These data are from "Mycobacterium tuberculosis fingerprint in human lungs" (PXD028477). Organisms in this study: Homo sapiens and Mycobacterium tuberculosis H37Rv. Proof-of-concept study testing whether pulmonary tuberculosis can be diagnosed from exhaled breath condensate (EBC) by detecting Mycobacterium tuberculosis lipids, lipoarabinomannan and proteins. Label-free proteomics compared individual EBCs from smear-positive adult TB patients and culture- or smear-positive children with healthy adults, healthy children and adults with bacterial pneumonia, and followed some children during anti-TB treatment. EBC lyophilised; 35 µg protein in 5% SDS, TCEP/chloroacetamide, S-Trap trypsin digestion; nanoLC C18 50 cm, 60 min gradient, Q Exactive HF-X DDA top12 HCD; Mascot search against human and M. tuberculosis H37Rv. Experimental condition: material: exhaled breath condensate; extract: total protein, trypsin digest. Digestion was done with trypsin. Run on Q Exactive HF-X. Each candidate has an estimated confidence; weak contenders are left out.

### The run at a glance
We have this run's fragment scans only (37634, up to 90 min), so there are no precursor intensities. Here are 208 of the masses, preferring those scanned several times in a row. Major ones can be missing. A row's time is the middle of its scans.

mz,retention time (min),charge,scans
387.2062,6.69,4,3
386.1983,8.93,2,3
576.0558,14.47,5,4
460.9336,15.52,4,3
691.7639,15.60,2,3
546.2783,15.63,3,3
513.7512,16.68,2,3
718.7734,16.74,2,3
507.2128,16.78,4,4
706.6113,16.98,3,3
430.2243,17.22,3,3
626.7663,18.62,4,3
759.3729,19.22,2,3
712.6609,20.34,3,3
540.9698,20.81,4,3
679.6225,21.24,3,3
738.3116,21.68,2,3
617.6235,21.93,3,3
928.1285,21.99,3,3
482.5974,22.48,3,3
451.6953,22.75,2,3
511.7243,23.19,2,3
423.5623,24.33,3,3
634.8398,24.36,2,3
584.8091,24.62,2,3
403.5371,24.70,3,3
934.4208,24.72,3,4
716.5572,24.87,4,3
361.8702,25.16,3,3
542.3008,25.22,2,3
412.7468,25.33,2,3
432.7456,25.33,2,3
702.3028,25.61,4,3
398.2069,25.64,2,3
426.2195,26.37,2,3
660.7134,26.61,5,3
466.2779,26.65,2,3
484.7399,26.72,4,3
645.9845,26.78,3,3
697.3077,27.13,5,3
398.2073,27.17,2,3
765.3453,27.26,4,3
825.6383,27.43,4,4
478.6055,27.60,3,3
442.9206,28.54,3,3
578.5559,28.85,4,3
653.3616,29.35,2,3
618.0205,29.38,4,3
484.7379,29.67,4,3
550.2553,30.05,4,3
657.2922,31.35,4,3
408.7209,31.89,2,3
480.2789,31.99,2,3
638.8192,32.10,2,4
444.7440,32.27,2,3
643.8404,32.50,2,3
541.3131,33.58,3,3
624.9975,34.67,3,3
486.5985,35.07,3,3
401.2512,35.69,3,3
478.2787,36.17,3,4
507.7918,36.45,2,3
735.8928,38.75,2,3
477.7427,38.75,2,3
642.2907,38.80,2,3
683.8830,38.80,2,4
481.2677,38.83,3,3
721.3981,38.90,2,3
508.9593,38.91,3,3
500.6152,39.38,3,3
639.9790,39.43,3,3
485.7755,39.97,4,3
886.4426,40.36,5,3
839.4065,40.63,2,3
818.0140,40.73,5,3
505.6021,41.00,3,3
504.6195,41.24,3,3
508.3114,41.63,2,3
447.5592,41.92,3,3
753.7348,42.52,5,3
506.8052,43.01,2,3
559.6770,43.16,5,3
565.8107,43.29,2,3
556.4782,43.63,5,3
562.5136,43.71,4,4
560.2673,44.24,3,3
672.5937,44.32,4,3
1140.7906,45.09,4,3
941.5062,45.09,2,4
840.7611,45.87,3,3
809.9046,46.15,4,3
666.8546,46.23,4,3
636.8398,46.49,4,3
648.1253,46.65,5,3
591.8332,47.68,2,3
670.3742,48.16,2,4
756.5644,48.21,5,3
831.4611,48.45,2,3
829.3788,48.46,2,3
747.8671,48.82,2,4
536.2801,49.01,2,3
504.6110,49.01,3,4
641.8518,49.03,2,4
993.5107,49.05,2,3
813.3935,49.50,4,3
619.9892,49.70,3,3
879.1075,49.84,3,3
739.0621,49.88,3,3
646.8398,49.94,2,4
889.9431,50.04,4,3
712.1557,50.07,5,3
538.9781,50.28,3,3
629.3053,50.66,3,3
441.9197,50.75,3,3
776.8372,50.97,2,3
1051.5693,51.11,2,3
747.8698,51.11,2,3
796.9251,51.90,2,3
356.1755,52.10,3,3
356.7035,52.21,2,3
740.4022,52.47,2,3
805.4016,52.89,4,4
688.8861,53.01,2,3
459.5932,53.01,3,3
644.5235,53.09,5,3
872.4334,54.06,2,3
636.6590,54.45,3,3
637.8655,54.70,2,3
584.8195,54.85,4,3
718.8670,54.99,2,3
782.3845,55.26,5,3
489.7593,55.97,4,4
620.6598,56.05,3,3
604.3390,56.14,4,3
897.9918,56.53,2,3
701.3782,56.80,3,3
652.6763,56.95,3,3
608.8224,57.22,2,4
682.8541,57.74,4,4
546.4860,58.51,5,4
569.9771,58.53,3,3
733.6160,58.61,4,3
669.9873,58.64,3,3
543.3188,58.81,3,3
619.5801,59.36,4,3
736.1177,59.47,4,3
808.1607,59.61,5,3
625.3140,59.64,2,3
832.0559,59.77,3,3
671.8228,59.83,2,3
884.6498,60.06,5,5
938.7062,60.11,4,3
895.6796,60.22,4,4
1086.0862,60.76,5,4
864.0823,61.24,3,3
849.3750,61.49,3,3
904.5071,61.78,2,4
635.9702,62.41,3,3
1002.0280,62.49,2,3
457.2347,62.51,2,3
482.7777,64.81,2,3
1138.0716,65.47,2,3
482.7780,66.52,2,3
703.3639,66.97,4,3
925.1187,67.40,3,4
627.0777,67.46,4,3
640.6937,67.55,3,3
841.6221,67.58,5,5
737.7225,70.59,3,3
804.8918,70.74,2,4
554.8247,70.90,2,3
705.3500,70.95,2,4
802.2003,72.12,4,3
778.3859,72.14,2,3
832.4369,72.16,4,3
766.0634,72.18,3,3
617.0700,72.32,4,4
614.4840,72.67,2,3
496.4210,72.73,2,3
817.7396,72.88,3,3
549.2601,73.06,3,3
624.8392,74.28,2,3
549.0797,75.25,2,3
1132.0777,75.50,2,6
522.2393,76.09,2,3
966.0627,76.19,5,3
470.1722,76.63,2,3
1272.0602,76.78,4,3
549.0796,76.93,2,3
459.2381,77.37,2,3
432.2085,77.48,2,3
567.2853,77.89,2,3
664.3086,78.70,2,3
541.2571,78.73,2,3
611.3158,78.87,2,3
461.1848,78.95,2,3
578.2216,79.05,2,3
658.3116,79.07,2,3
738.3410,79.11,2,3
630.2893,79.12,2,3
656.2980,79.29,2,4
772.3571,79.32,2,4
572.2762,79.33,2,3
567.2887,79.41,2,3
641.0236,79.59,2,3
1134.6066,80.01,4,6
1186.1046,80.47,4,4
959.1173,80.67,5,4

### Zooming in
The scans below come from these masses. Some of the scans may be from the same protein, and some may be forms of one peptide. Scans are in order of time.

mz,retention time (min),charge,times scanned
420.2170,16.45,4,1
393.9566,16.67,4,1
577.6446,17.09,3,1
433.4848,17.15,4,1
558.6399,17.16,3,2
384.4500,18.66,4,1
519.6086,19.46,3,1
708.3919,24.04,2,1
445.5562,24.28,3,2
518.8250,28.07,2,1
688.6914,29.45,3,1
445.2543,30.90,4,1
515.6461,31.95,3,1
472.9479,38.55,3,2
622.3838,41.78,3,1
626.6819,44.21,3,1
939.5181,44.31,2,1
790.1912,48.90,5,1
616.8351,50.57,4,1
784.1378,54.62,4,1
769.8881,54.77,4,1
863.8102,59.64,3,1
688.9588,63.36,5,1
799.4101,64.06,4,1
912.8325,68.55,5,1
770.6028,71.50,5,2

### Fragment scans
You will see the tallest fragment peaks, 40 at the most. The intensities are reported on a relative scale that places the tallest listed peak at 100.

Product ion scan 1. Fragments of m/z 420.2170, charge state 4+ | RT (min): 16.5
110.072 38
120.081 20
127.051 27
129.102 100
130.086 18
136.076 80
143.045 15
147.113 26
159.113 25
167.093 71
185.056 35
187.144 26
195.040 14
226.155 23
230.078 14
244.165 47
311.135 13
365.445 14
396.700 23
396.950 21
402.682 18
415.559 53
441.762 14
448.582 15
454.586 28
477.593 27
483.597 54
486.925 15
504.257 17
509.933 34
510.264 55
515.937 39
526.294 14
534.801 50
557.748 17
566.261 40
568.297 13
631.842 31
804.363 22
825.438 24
Best match: DNSVH[Carbamidomethyl]WERPQKPK (0.90)
From: Alpha-2-macroglobulin (A2M, P01023)
Interpreted peaks: 147.113 (y1+); 244.165 (y2+); 441.762 (y7++); 534.801 (y8++); 631.842 (y9++); 454.586 (y10+++); 483.597 (y11+++); 230.078 (b2+); 129.102 (y1-H2O+); 130.086 (y1-NH3+); 226.155 (y2-H2O+); 110.072 (imm. H)

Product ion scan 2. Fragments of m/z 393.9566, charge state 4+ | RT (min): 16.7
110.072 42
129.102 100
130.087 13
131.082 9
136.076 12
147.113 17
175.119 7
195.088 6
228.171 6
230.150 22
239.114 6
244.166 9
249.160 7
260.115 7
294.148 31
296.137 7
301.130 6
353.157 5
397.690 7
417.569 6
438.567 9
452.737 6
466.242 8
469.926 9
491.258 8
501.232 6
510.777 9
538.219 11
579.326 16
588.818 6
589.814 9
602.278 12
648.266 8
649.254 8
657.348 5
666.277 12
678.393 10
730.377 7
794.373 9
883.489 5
Best match: TGTHGLLVKQEDM[Oxidation]K (0.99)
From: Alpha-2-macroglobulin (A2M, P01023)
Interpreted peaks: 147.113 (y1+); 294.148 (y2+); 538.219 (y4+); 666.277 (y5+); 794.373 (y6+); 397.690 (y6++); 588.818 (y10++); 657.348 (y11++); 438.567 (y11+++); 491.258 (y13+++); 129.102 (y1-H2O+); 130.087 (y1-NH3+); 230.150 (y2-CH4SO+); 602.278 (y5-CH4SO+); 648.266 (y5-H2O+); 649.254 (y5-NH3+); 730.377 (y6-CH4SO+); 131.082 (a2+); 296.137 (int. GTH); 353.157 (int. GTHG); 501.232 (int. KQED); 110.072 (imm. H)

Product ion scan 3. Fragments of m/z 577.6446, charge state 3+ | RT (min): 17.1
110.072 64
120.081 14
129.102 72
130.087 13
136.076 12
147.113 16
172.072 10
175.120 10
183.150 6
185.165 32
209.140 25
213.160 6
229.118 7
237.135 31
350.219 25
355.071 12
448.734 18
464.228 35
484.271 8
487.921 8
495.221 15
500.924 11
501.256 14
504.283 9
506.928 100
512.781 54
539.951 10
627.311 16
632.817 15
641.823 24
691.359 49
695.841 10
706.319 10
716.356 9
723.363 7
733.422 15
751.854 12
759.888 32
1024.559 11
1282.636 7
Best match: LVHVEEPH[Carbamidomethyl]TETVRK (0.40) / another sequence or form (0.60)
From: Alpha-2-macroglobulin (A2M, P01023), if the peptide is right
Interpreted peaks: 147.113 (y1+); 733.422 (y6+); 1024.559 (y8+); 512.781 (y8++); 1282.636 (y10+); 641.823 (y10++); 691.359 (y11++); 759.888 (y12++); 506.928 (y12+++); 539.951 (y13+++); 213.160 (b2+); 350.219 (b3+); 129.102 (y1-H2O+); 130.087 (y1-NH3+); 632.817 (y10-H2O++); 185.165 (a2+); 209.140 (int. VH-CO); 229.118 (int. VE); 237.135 (int. VH); 495.221 (int. HVEE); 110.072 (imm. H)

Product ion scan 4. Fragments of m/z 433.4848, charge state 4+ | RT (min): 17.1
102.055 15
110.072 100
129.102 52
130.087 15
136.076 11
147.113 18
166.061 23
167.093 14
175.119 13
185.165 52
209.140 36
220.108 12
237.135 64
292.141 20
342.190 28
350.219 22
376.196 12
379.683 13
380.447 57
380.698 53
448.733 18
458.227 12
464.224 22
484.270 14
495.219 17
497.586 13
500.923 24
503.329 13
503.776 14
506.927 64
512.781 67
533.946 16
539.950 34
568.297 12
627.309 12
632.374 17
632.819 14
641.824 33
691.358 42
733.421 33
Best match: LVHVEEPH[Carbamidomethyl]TETVRK (0.65) / another sequence or form (0.35)
From: Alpha-2-macroglobulin (A2M, P01023), if the peptide is right
Interpreted peaks: 147.113 (y1+); 503.329 (y4+); 632.374 (y5+); 733.421 (y6+); 512.781 (y8++); 342.190 (y8+++); 641.824 (y10++); 691.358 (y11++); 506.927 (y12+++); 380.447 (y12++++); 539.950 (y13+++); 350.219 (b3+); 129.102 (y1-H2O+); 130.087 (y1-NH3+); 503.776 (y8-H2O++); 568.297 (y9-H2O++); 632.819 (y10-H2O++); 185.165 (a2+); 209.140 (int. VH-CO); 237.135 (int. VH); 292.141 (int. PH[Carbamidomethyl]); 495.219 (int. HVEE); 102.055 (imm. E); 110.072 (imm. H); 380.698 (y12++++ isotope)

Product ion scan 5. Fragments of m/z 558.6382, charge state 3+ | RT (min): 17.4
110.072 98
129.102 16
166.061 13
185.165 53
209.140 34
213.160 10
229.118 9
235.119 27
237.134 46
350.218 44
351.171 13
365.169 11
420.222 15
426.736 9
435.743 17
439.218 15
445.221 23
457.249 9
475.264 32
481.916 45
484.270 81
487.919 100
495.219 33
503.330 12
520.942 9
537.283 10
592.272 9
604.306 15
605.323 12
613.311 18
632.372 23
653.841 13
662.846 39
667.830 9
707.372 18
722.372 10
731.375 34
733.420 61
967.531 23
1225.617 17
Best match: LVHVEEPHTETVRK (0.99)
From: Alpha-2-macroglobulin (A2M, P01023)
Interpreted peaks: 503.330 (y4+); 632.372 (y5+); 733.420 (y6+); 435.743 (y7++); 967.531 (y8+); 484.270 (y8++); 1225.617 (y10+); 613.311 (y10++); 662.846 (y11++); 731.375 (y12++); 487.919 (y12+++); 520.942 (y13+++); 213.160 (b2+); 350.218 (b3+); 707.372 (b6+); 129.102 (y1-H2O+); 426.736 (y7-H2O++); 475.264 (y8-H2O++); 604.306 (y10-H2O++); 653.841 (y11-H2O++); 722.372 (y12-H2O++); 185.165 (a2+); 209.140 (int. VH-CO); 229.118 (int. VE); 235.119 (int. PH); 237.134 (int. VH); 495.219 (int. HVEE); 110.072 (imm. H)

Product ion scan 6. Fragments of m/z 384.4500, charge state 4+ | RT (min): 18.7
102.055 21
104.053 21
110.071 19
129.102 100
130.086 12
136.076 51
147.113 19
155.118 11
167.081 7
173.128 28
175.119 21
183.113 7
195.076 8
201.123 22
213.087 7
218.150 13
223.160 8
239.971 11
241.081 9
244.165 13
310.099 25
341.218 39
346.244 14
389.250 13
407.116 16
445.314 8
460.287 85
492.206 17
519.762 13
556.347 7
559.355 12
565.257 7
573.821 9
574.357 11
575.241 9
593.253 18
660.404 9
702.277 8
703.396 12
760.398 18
Best match: QEMSKDLEEVKAK (0.99)
From: Apolipoprotein A-I (APOA1, P02647)
Interpreted peaks: 147.113 (y1+); 218.150 (y2+); 346.244 (y3+); 445.314 (y4+); 223.160 (y4++); 574.357 (y5+); 703.396 (y6+); 573.821 (y10++); 129.102 (y1-H2O+); 130.086 (y1-NH3+); 201.123 (y2-NH3+); 556.347 (y5-H2O+); 241.081 (b2-NH3+); 702.277 (b6-NH3+); 102.055 (imm. E); 104.053 (imm. M)

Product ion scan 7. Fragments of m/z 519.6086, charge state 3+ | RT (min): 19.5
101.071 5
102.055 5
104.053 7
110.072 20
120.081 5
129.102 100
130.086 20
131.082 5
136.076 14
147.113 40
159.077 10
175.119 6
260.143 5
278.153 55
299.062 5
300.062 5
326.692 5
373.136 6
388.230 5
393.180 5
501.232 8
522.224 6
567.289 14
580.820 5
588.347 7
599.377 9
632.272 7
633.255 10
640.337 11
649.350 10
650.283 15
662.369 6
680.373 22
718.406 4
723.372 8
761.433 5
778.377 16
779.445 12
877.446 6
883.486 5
Against scan 2, this peptide measures about 15.99 Da lighter. Recurring here: that scan's y1+. Shifted by that mass, divided by the ion's charge: that scan's y2+ to 278.153, y4+ to 522.224, y5+ to 650.283, y6+ to 778.377, y10++ to 580.820.
Best match: TGTHGLLVKQEDMK (0.99)
From: Alpha-2-macroglobulin (A2M, P01023)
Interpreted peaks: 147.113 (y1+); 278.153 (y2+); 393.180 (y3+); 522.224 (y4+); 650.283 (y5+); 778.377 (y6+); 877.446 (y7+); 580.820 (y10++); 649.350 (y11++); 159.077 (b2+); 567.289 (b6+); 680.373 (b7+); 779.445 (b8+); 640.337 (b12++); 129.102 (y1-H2O+); 130.086 (y1-NH3+); 260.143 (y2-H2O+); 632.272 (y5-H2O+); 633.255 (y5-NH3+); 662.369 (b7-H2O+); 761.433 (b8-H2O+); 131.082 (a2+); 373.136 (int. QED); 501.232 (int. KQED); 101.071 (imm. Q); 102.055 (imm. E); 104.053 (imm. M); 110.072 (imm. H)

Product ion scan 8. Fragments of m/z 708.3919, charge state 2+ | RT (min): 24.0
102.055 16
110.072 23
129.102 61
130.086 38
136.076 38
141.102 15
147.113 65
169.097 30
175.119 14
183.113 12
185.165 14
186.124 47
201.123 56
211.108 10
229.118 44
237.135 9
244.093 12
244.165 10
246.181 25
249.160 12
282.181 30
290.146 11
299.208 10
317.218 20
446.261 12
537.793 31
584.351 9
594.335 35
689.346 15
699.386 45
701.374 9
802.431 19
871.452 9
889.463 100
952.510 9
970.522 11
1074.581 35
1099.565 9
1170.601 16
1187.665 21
Best match: EVLK[Carbamidomethyl]SLNEEAVK (0.90)
From: Alpha-2-macroglobulin (A2M, P01023)
Interpreted peaks: 147.113 (y1+); 246.181 (y2+); 317.218 (y3+); 446.261 (y4+); 689.346 (y6+); 802.431 (y7+); 889.463 (y8+); 1074.581 (y9+); 537.793 (y9++); 1187.665 (y10+); 594.335 (y10++); 229.118 (b2+); 970.522 (b8+); 1099.565 (b9+); 1170.601 (b10+); 129.102 (y1-H2O+); 130.086 (y1-NH3+); 299.208 (y3-H2O+); 871.452 (y8-H2O+); 211.108 (b2-H2O+); 952.510 (b8-H2O+); 102.055 (a1+); 201.123 (a2+); 699.386 (prec-H2O++); 244.093 (int. NE)

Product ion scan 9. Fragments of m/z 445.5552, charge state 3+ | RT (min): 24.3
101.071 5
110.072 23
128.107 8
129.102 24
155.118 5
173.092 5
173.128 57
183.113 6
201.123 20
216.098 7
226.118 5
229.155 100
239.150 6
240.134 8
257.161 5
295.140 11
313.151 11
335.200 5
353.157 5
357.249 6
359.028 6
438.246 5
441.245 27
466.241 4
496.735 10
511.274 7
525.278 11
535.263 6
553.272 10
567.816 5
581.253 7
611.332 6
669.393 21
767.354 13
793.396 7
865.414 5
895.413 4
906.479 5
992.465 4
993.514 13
Best match: VTAAPQSVC[Cysteinyl]ALR (0.35) / another sequence or form (0.65)
From: Alpha-2-macroglobulin (A2M, P01023), if the peptide is right
Interpreted peaks: 581.253 (y4+); 767.354 (y6+); 895.413 (y7+); 992.465 (y8+); 496.735 (y8++); 201.123 (b2+); 183.113 (b2-H2O+); 173.128 (a2+); 240.134 (int. AAP); 295.140 (int. PQS-H2O); 313.151 (int. PQS); 101.071 (imm. Q)

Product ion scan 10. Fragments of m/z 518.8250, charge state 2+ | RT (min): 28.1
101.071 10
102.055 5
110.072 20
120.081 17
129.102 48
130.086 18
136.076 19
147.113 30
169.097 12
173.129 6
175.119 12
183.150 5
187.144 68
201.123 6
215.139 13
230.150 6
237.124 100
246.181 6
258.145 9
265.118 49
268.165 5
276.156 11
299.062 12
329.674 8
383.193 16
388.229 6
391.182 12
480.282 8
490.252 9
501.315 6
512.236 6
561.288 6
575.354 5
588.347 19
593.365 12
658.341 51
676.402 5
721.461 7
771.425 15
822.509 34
Best match: TITKLSFVK (0.99)
From: Alpha-2-macroglobulin (A2M, P01023)
Interpreted peaks: 147.113 (y1+); 246.181 (y2+); 480.282 (y4+); 593.365 (y5+); 721.461 (y6+); 822.509 (y7+); 215.139 (b2+); 129.102 (y1-H2O+); 130.086 (y1-NH3+); 575.354 (y5-H2O+); 187.144 (a2+); 120.081 (imm. F)
Probable co-eluting peptide: TYLPAVDEK [z=2] - 265.118 (b2+); 276.156 (y2+); 391.182 (y3+); 490.252 (y4+); 561.288 (y5+); 658.341 (y6+); 771.425 (y7+)

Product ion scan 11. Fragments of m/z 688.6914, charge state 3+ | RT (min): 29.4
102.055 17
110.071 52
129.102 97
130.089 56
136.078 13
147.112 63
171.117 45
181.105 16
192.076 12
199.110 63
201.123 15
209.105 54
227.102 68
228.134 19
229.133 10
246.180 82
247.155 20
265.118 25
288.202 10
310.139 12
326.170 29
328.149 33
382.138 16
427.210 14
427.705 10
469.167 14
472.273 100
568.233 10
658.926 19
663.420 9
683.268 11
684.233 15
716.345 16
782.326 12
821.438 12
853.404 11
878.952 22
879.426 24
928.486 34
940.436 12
Best match: AHVDALRTHLAPYSDELR (0.90)
From: Apolipoprotein A-I (APOA1, P02647)
Interpreted peaks: 288.202 (y2+); 879.426 (y7+); 821.438 (y14++); 878.952 (y15++); 928.486 (y16++); 209.105 (b2+); 102.055 (imm. E); 110.071 (imm. H); 136.078 (imm. Y)

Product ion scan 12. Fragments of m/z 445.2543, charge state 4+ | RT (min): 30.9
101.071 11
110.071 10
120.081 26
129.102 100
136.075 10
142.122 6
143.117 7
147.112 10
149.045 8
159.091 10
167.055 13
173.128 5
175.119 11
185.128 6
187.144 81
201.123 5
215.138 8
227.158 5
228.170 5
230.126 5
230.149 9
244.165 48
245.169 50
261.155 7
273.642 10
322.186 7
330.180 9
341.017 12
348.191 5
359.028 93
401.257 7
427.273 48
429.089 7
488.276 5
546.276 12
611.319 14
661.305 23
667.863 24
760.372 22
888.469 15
Best match: TITKLSFVKVDSHFR (0.99)
From: Alpha-2-macroglobulin (A2M, P01023)
Interpreted peaks: 175.119 (y1+); 322.186 (y2+); 230.126 (y3++); 546.276 (y4+); 273.642 (y4++); 661.305 (y5+); 760.372 (y6+); 888.469 (y7+); 611.319 (y10++); 667.863 (y11++); 488.276 (y12+++); 215.138 (b2+); 187.144 (a2+); 330.180 (int. LSF-H2O); 348.191 (int. LSF); 110.071 (imm. H); 120.081 (imm. F)

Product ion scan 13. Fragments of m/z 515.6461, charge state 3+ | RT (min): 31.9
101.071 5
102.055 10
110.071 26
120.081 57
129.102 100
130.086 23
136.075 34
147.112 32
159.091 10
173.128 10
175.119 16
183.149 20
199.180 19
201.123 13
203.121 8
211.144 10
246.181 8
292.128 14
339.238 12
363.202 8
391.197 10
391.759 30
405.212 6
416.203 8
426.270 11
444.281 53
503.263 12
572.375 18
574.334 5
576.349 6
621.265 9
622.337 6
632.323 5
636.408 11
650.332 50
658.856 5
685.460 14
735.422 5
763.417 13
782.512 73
Best match: KMVSGFIPLKPTVK (0.99)
From: Alpha-2-macroglobulin (A2M, P01023) (or a close relative)
Interpreted peaks: 147.112 (y1+); 246.181 (y2+); 444.281 (y4+); 572.375 (y5+); 685.460 (y6+); 782.512 (y7+); 391.759 (y7++); 503.263 (b5+); 650.332 (b6+); 763.417 (b7+); 129.102 (y1-H2O+); 130.086 (y1-NH3+); 426.270 (y4-H2O+); 632.323 (b6-H2O+); 622.337 (a6+); 735.422 (a7+); 173.128 (int. TV-CO); 183.149 (int. IP-CO); 201.123 (int. TV); 211.144 (int. IP); 292.128 (int. SGF); 339.238 (int. PLK); 391.197 (int. VSGF); 405.212 (int. SGFI); 636.408 (int. PLKPTV); 120.081 (imm. F)

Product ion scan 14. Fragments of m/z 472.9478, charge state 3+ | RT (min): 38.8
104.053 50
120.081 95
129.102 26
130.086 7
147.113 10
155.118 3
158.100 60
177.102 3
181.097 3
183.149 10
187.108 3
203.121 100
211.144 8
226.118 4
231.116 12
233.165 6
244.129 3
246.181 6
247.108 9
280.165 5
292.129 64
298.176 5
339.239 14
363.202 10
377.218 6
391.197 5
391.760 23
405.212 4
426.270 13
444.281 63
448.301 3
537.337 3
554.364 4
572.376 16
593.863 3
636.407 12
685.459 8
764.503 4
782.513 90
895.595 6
Against scan 13, the neutral mass is about 128.09 Da lighter. The peaks in common include that scan's y1+, y2+, y4+, y5+, y6+, y7+ and y7++.
Best match: MVSGFIPLKPTVK (0.99)
From: Alpha-2-macroglobulin (A2M, P01023) (or a close relative)
Interpreted peaks: 147.113 (y1+); 246.181 (y2+); 444.281 (y4+); 572.376 (y5+); 685.459 (y6+); 782.513 (y7+); 391.760 (y7++); 895.595 (y8+); 448.301 (y8++); 593.863 (y11++); 231.116 (b2+); 129.102 (y1-H2O+); 130.086 (y1-NH3+); 426.270 (y4-H2O+); 554.364 (y5-H2O+); 764.503 (y7-H2O+); 203.121 (a2+); 183.149 (int. IP-CO); 187.108 (int. VS); 211.144 (int. IP); 226.118 (int. VSG-H2O); 244.129 (int. VSG); 280.165 (int. PTV-H2O); 292.129 (int. SGF); 298.176 (int. PTV); 339.239 (int. PLK); 391.197 (int. VSGF); 405.212 (int. SGFI); 537.337 (int. PLKPT); 636.407 (int. PLKPTV); 104.053 (imm. M); 120.081 (imm. F)

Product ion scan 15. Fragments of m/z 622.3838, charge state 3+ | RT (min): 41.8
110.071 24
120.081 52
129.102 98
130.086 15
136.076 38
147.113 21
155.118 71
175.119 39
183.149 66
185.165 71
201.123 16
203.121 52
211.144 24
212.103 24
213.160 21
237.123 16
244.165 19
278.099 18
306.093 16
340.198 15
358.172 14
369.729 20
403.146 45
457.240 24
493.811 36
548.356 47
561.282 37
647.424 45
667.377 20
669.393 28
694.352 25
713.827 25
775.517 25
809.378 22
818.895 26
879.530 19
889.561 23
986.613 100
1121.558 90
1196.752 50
Best match: LVDGKGVPIPNKVIFIR (0.99)
From: Alpha-2-macroglobulin (A2M, P01023)
Interpreted peaks: 175.119 (y1+); 548.356 (y4+); 647.424 (y5+); 775.517 (y6+); 889.561 (y7+); 986.613 (y8+); 493.811 (y8++); 1196.752 (y10+); 213.160 (b2+); 669.393 (b7+); 879.530 (b9+); 185.165 (a2+); 340.198 (int. PNK); 358.172 (int. DGKG); 120.081 (imm. F)

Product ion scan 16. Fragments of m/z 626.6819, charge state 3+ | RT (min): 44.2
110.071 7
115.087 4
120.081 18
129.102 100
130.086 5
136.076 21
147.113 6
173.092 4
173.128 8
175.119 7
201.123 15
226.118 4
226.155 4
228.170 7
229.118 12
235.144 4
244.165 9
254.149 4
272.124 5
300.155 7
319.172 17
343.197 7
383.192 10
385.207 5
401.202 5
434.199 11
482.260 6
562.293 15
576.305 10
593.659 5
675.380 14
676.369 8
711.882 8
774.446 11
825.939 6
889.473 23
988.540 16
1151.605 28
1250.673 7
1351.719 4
Best match: VKDLATVYVDVLKDSGR (0.99)
From: Apolipoprotein A-I (APOA1, P02647)
Interpreted peaks: 175.119 (y1+); 319.172 (y3+); 434.199 (y4+); 562.293 (y5+); 675.380 (y6+); 774.446 (y7+); 889.473 (y8+); 988.540 (y9+); 1151.605 (y10+); 576.305 (y10++); 1250.673 (y11+); 1351.719 (y12+); 676.369 (y12++); 711.882 (y13++); 825.939 (y15++); 593.659 (y16+++); 228.170 (b2+); 343.197 (b3+); 173.092 (int. AT); 173.128 (int. TV-CO); 201.123 (int. TV); 229.118 (int. DL); 300.155 (int. DLA); 401.202 (int. DLAT); 136.076 (imm. Y)

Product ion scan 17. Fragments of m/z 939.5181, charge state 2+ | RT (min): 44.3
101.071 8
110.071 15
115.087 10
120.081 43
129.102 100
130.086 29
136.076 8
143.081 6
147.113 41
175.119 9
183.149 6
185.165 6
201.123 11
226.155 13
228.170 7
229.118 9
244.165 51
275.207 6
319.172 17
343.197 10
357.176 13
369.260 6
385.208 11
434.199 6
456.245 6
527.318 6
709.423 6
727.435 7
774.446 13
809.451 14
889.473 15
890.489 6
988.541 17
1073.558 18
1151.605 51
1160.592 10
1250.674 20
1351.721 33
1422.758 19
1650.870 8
Same neutral mass as scan 16, in a different charge state and at about the same time. The peaks in common include scan 16's y3+, y4+, y7+, y8+, y9+, y10+, y11+ and y12+.
Best match: VKDLATVYVDVLKDSGR (0.98)
From: Apolipoprotein A-I (APOA1, P02647)
Interpreted peaks: 175.119 (y1+); 319.172 (y3+); 434.199 (y4+); 774.446 (y7+); 889.473 (y8+); 988.541 (y9+); 1151.605 (y10+); 1250.674 (y11+); 1351.721 (y12+); 1422.758 (y13+); 1650.870 (y15+); 228.170 (b2+); 343.197 (b3+); 527.318 (b5+); 727.435 (b7+); 890.489 (b8+); 709.423 (b7-H2O+); 136.076 (imm. Y)

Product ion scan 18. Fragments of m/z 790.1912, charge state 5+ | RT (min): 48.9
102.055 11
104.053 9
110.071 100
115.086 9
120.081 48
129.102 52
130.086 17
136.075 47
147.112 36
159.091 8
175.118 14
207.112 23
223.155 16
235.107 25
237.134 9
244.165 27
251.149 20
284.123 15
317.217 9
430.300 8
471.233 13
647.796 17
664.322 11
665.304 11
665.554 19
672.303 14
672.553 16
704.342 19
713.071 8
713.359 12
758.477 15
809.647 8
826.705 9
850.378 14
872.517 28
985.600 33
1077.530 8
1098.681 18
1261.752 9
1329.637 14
Best match: SFVHLEPMSHELPC[Cysteinyl]GHTQTVQAHYILNGGTLLGLK (0.35) / another sequence or form (0.65)
From: Alpha-2-macroglobulin (A2M, P01023), if the peptide is right
Interpreted peaks: 147.112 (y1+); 317.217 (y3+); 430.300 (y4+); 758.477 (y8+); 872.517 (y9+); 985.600 (y10+); 1098.681 (y11+); 1261.752 (y12+); 235.107 (b2+); 471.233 (b4+); 713.359 (b6+); 647.796 (b11++); 704.342 (b12++); 826.705 (b21+++); 850.378 (b22+++); 129.102 (y1-H2O+); 130.086 (y1-NH3+); 207.112 (a2+); 223.155 (int. HL-CO); 237.134 (int. VH); 251.149 (int. HL); 102.055 (imm. E); 104.053 (imm. M); 110.071 (imm. H); 120.081 (imm. F); 136.075 (imm. Y)

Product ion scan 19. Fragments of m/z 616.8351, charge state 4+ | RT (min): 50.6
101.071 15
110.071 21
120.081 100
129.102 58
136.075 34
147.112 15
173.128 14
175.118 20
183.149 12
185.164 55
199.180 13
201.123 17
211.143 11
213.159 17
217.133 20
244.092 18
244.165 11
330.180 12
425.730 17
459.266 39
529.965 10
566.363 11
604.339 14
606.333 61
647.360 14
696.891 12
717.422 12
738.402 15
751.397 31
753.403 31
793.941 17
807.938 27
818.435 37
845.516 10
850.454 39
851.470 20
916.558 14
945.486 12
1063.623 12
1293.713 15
Best match: LSFVKVDSHFRQGIPFFGQVR (0.90)
From: Alpha-2-macroglobulin (A2M, P01023)
Interpreted peaks: 175.118 (y1+); 459.266 (y4+); 606.333 (y5+); 753.403 (y6+); 850.454 (y7+); 425.730 (y7++); 945.486 (y16++); 201.123 (b2+); 751.397 (b13++); 807.938 (b14++); 330.180 (b3-H2O+); 173.128 (a2+); 183.149 (int. IP-CO); 211.143 (int. IP); 101.071 (imm. Q); 110.071 (imm. H); 120.081 (imm. F)

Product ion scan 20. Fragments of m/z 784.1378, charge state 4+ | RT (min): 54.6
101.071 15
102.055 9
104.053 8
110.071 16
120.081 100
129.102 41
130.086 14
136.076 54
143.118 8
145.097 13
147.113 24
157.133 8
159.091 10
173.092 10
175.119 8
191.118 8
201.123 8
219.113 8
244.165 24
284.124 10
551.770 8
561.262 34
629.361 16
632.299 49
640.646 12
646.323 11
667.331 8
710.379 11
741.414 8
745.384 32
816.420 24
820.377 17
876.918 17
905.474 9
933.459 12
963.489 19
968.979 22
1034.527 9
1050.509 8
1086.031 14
Best match: TAQEGDHGSHVYTK[Carbamidomethyl]ALLAYAFALAGNQDK (0.15) / TAQEGDH[Carbamidomethyl]GSHVYTKALLAYAFALAGNQDK (0.10) / TAQEGDHGSH[Carbamidomethyl]VYTKALLAYAFALAGNQDK (0.10) / another sequence or form (0.65)
These differ only in where the modification sits.
From: Alpha-2-macroglobulin (A2M, P01023), if the peptide is right
Interpreted peaks for the first candidate: 147.113 (y1+); 561.262 (y5+); 632.299 (y6+); 745.384 (y7+); 816.420 (y8+); 963.489 (y9+); 1034.527 (y10+); 173.092 (b2+); 820.377 (b15++); 876.918 (b16++); 933.459 (b17++); 968.979 (b18++); 646.323 (b18+++); 1050.509 (b19++); 1086.031 (b20++); 129.102 (y1-H2O+); 130.086 (y1-NH3+); 284.124 (b3-NH3+); 145.097 (a2+); 191.118 (int. AF-CO); 219.113 (int. AF); 101.071 (imm. Q); 102.055 (imm. E); 110.071 (imm. H); 120.081 (imm. F); 136.076 (imm. Y)

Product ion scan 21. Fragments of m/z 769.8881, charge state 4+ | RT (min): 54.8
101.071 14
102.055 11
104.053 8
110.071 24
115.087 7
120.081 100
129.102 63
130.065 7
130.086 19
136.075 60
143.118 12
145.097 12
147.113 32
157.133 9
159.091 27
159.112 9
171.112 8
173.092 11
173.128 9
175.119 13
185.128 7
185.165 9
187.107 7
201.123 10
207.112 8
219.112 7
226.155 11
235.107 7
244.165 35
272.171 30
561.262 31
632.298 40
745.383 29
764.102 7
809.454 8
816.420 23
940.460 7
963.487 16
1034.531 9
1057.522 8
Best match: TAQEGDHGSHVYTKALLAYAFALAGNQDK (0.90)
From: Alpha-2-macroglobulin (A2M, P01023)
Interpreted peaks: 147.113 (y1+); 561.262 (y5+); 632.298 (y6+); 745.383 (y7+); 816.420 (y8+); 963.487 (y9+); 1034.531 (y10+); 173.092 (b2+); 940.460 (b18++); 1057.522 (b20++); 129.102 (y1-H2O+); 130.086 (y1-NH3+); 145.097 (a2+); 157.133 (int. AL-CO); 185.128 (int. AL); 207.112 (int. AY-CO); 219.112 (int. AF); 235.107 (int. AY); 101.071 (imm. Q); 102.055 (imm. E); 110.071 (imm. H); 120.081 (imm. F); 136.075 (imm. Y)

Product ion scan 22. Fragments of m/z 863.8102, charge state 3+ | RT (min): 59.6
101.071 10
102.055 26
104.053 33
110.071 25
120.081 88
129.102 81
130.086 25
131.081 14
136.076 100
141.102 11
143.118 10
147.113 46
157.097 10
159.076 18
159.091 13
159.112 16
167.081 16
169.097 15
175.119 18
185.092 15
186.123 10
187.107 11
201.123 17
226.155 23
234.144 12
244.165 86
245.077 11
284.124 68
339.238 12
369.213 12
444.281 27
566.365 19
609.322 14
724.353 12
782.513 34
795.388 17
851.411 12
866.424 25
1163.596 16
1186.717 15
Best match: SASNMAIVDVK[Carbamidomethyl]MVSGFIPLKPTVK (0.35) / another sequence or form (0.65)
From: Alpha-2-macroglobulin (A2M, P01023), if the peptide is right
Interpreted peaks: 147.113 (y1+); 444.281 (y4+); 782.513 (y7+); 1186.717 (y11+); 159.076 (b2+); 129.102 (y1-H2O+); 130.086 (y1-NH3+); 131.081 (a2+); 339.238 (int. PLK); 104.053 (imm. M); 120.081 (imm. F)

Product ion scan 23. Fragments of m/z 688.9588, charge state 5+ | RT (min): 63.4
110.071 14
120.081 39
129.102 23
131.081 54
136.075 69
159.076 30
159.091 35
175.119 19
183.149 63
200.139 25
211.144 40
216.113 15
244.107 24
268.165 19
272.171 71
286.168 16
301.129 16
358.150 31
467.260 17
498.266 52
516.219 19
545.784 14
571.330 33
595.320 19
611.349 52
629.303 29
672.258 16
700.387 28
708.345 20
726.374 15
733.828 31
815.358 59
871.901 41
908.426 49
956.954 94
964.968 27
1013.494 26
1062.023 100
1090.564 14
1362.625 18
Best match: FRVVSMDENFHPLNELIPLVYIQDPKGNR (0.90)
From: Alpha-2-macroglobulin (A2M, P01023)
Interpreted peaks: 175.119 (y1+); 571.330 (y5+); 286.168 (y5++); 1090.564 (y9+); 545.784 (y9++); 595.320 (y10++); 700.387 (y12++); 467.260 (y12+++); 1362.625 (b11+); 908.426 (b15++); 964.968 (b16++); 110.071 (imm. H); 120.081 (imm. F); 136.075 (imm. Y)

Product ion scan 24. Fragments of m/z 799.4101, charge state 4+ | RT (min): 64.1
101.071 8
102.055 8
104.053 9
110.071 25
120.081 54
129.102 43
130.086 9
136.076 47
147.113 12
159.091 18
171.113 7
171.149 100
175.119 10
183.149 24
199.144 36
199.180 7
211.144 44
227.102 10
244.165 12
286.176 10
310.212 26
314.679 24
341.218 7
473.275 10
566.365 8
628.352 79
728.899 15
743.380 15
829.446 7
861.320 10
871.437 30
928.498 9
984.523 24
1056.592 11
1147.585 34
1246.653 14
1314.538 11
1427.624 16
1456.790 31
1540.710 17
Best match: VVSMDENFHPLNELIPLVYIQDPK[Carbamidomethyl]GNR (0.35) / another sequence or form (0.65)
From: Alpha-2-macroglobulin (A2M, P01023), if the peptide is right
Interpreted peaks: 175.119 (y1+); 628.352 (y5+); 314.679 (y5++); 743.380 (y6+); 871.437 (y7+); 984.523 (y8+); 1147.585 (y9+); 1246.653 (y10+); 1456.790 (y12+); 728.899 (y12++); 199.144 (b2+); 286.176 (b3+); 171.149 (a2+); 183.149 (int. PL-CO); 211.144 (int. PL); 310.212 (int. PLV); 473.275 (int. PLVY); 101.071 (imm. Q); 102.055 (imm. E); 104.053 (imm. M); 110.071 (imm. H); 120.081 (imm. F); 136.076 (imm. Y)

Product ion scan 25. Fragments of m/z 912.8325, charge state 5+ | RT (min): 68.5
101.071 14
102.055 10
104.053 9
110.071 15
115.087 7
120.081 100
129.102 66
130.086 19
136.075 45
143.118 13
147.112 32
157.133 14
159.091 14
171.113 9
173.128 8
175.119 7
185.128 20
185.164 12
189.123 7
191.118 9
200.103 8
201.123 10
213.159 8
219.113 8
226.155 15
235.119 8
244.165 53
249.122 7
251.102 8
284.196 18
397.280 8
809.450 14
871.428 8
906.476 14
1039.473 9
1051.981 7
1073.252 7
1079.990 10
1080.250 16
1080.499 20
Best match: no confident match

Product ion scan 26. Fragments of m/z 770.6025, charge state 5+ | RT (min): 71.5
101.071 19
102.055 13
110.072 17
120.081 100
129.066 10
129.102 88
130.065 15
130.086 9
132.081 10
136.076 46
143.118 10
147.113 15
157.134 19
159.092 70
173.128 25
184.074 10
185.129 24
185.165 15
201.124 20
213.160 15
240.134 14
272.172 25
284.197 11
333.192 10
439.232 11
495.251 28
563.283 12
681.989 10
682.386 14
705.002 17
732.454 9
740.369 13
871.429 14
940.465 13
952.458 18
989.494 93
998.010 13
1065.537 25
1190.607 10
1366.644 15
Best match: KYFPETWIWDLVVVNSAGVAEVGVTVPDTITEWK (0.90)
From: Alpha-2-macroglobulin (A2M, P01023)
Interpreted peaks: 147.113 (y1+); 333.192 (y2+); 563.283 (y4+); 989.494 (y8+); 495.251 (y8++); 439.232 (b3+); 952.458 (b7+); 1065.537 (b8+); 1366.644 (b10+); 740.369 (b11++); 129.102 (y1-H2O+); 130.086 (y1-NH3+); 101.071 (int. AG-CO); 129.066 (int. AG); 173.128 (int. VT-CO); 185.165 (int. LV-CO); 201.124 (int. VT); 213.160 (int. LV); 102.055 (imm. E); 120.081 (imm. F); 136.076 (imm. Y); 159.092 (imm. W)

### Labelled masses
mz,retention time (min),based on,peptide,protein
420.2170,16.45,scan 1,DNSVH[Carbamidomethyl]WERPQKPK,A2M
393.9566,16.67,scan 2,TGTHGLLVKQEDM[Oxidation]K,A2M
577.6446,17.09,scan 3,LVHVEEPH[Carbamidomethyl]TETVRK (only a guess),"A2M, if the peptide is right"
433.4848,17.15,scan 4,LVHVEEPH[Carbamidomethyl]TETVRK (uncertain),"A2M, if the peptide is right"
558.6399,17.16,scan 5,LVHVEEPHTETVRK,A2M
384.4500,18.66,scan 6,QEMSKDLEEVKAK,APOA1
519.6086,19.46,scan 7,TGTHGLLVKQEDMK,A2M
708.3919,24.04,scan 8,EVLK[Carbamidomethyl]SLNEEAVK,A2M
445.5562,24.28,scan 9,VTAAPQSVC[Cysteinyl]ALR (only a guess),"A2M, if the peptide is right"
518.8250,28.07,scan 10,TITKLSFVK,A2M
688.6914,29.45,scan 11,AHVDALRTHLAPYSDELR,APOA1
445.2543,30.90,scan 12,TITKLSFVKVDSHFR,A2M
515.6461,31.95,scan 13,KMVSGFIPLKPTVK,A2M (or a close relative)
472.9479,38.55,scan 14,MVSGFIPLKPTVK,A2M (or a close relative)
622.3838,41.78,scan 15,LVDGKGVPIPNKVIFIR,A2M
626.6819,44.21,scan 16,VKDLATVYVDVLKDSGR,APOA1
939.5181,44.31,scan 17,VKDLATVYVDVLKDSGR,APOA1
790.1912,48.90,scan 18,SFVHLEPMSHELPC[Cysteinyl]GHTQTVQAHYILNGGTLLGLK (only a guess),"A2M, if the peptide is right"
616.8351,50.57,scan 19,LSFVKVDSHFRQGIPFFGQVR,A2M
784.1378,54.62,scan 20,TAQEGDHGSHVYTK[Carbamidomethyl]ALLAYAFALAGNQDK (only a guess),"A2M, if the peptide is right"
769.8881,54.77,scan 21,TAQEGDHGSHVYTKALLAYAFALAGNQDK,A2M
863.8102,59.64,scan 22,SASNMAIVDVK[Carbamidomethyl]MVSGFIPLKPTVK (only a guess),"A2M, if the peptide is right"
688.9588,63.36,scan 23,FRVVSMDENFHPLNELIPLVYIQDPKGNR,A2M
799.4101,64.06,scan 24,VVSMDENFHPLNELIPLVYIQDPK[Carbamidomethyl]GNR (only a guess),"A2M, if the peptide is right"
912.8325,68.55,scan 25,unknown,-
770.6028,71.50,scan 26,KYFPETWIWDLVVVNSAGVAEVGVTVPDTITEWK,A2M

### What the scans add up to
- Scans 1, 2, 5, 7, 8, 10, 12, 13, 14, 15, 19, 21, 23 and 26: 13 peptides of Alpha-2-macroglobulin (A2M, P01023). These scans cover residues 146-174, 346-387, 508-521, 720-766, 1134-1162, 1165-1176, 1178-1190 and 1384-1397 of its 1474 residues. 2 of the peptides could also come from a close relative. Scans 3, 4, 9, 18, 20, 22 and 24 may belong here too.
- Scans 6, 11, 16 and 17: 3 peptides of Apolipoprotein A-I (APOA1, P02647). These scans cover residues 35-51, 108-120 and 178-195 of its 267 residues.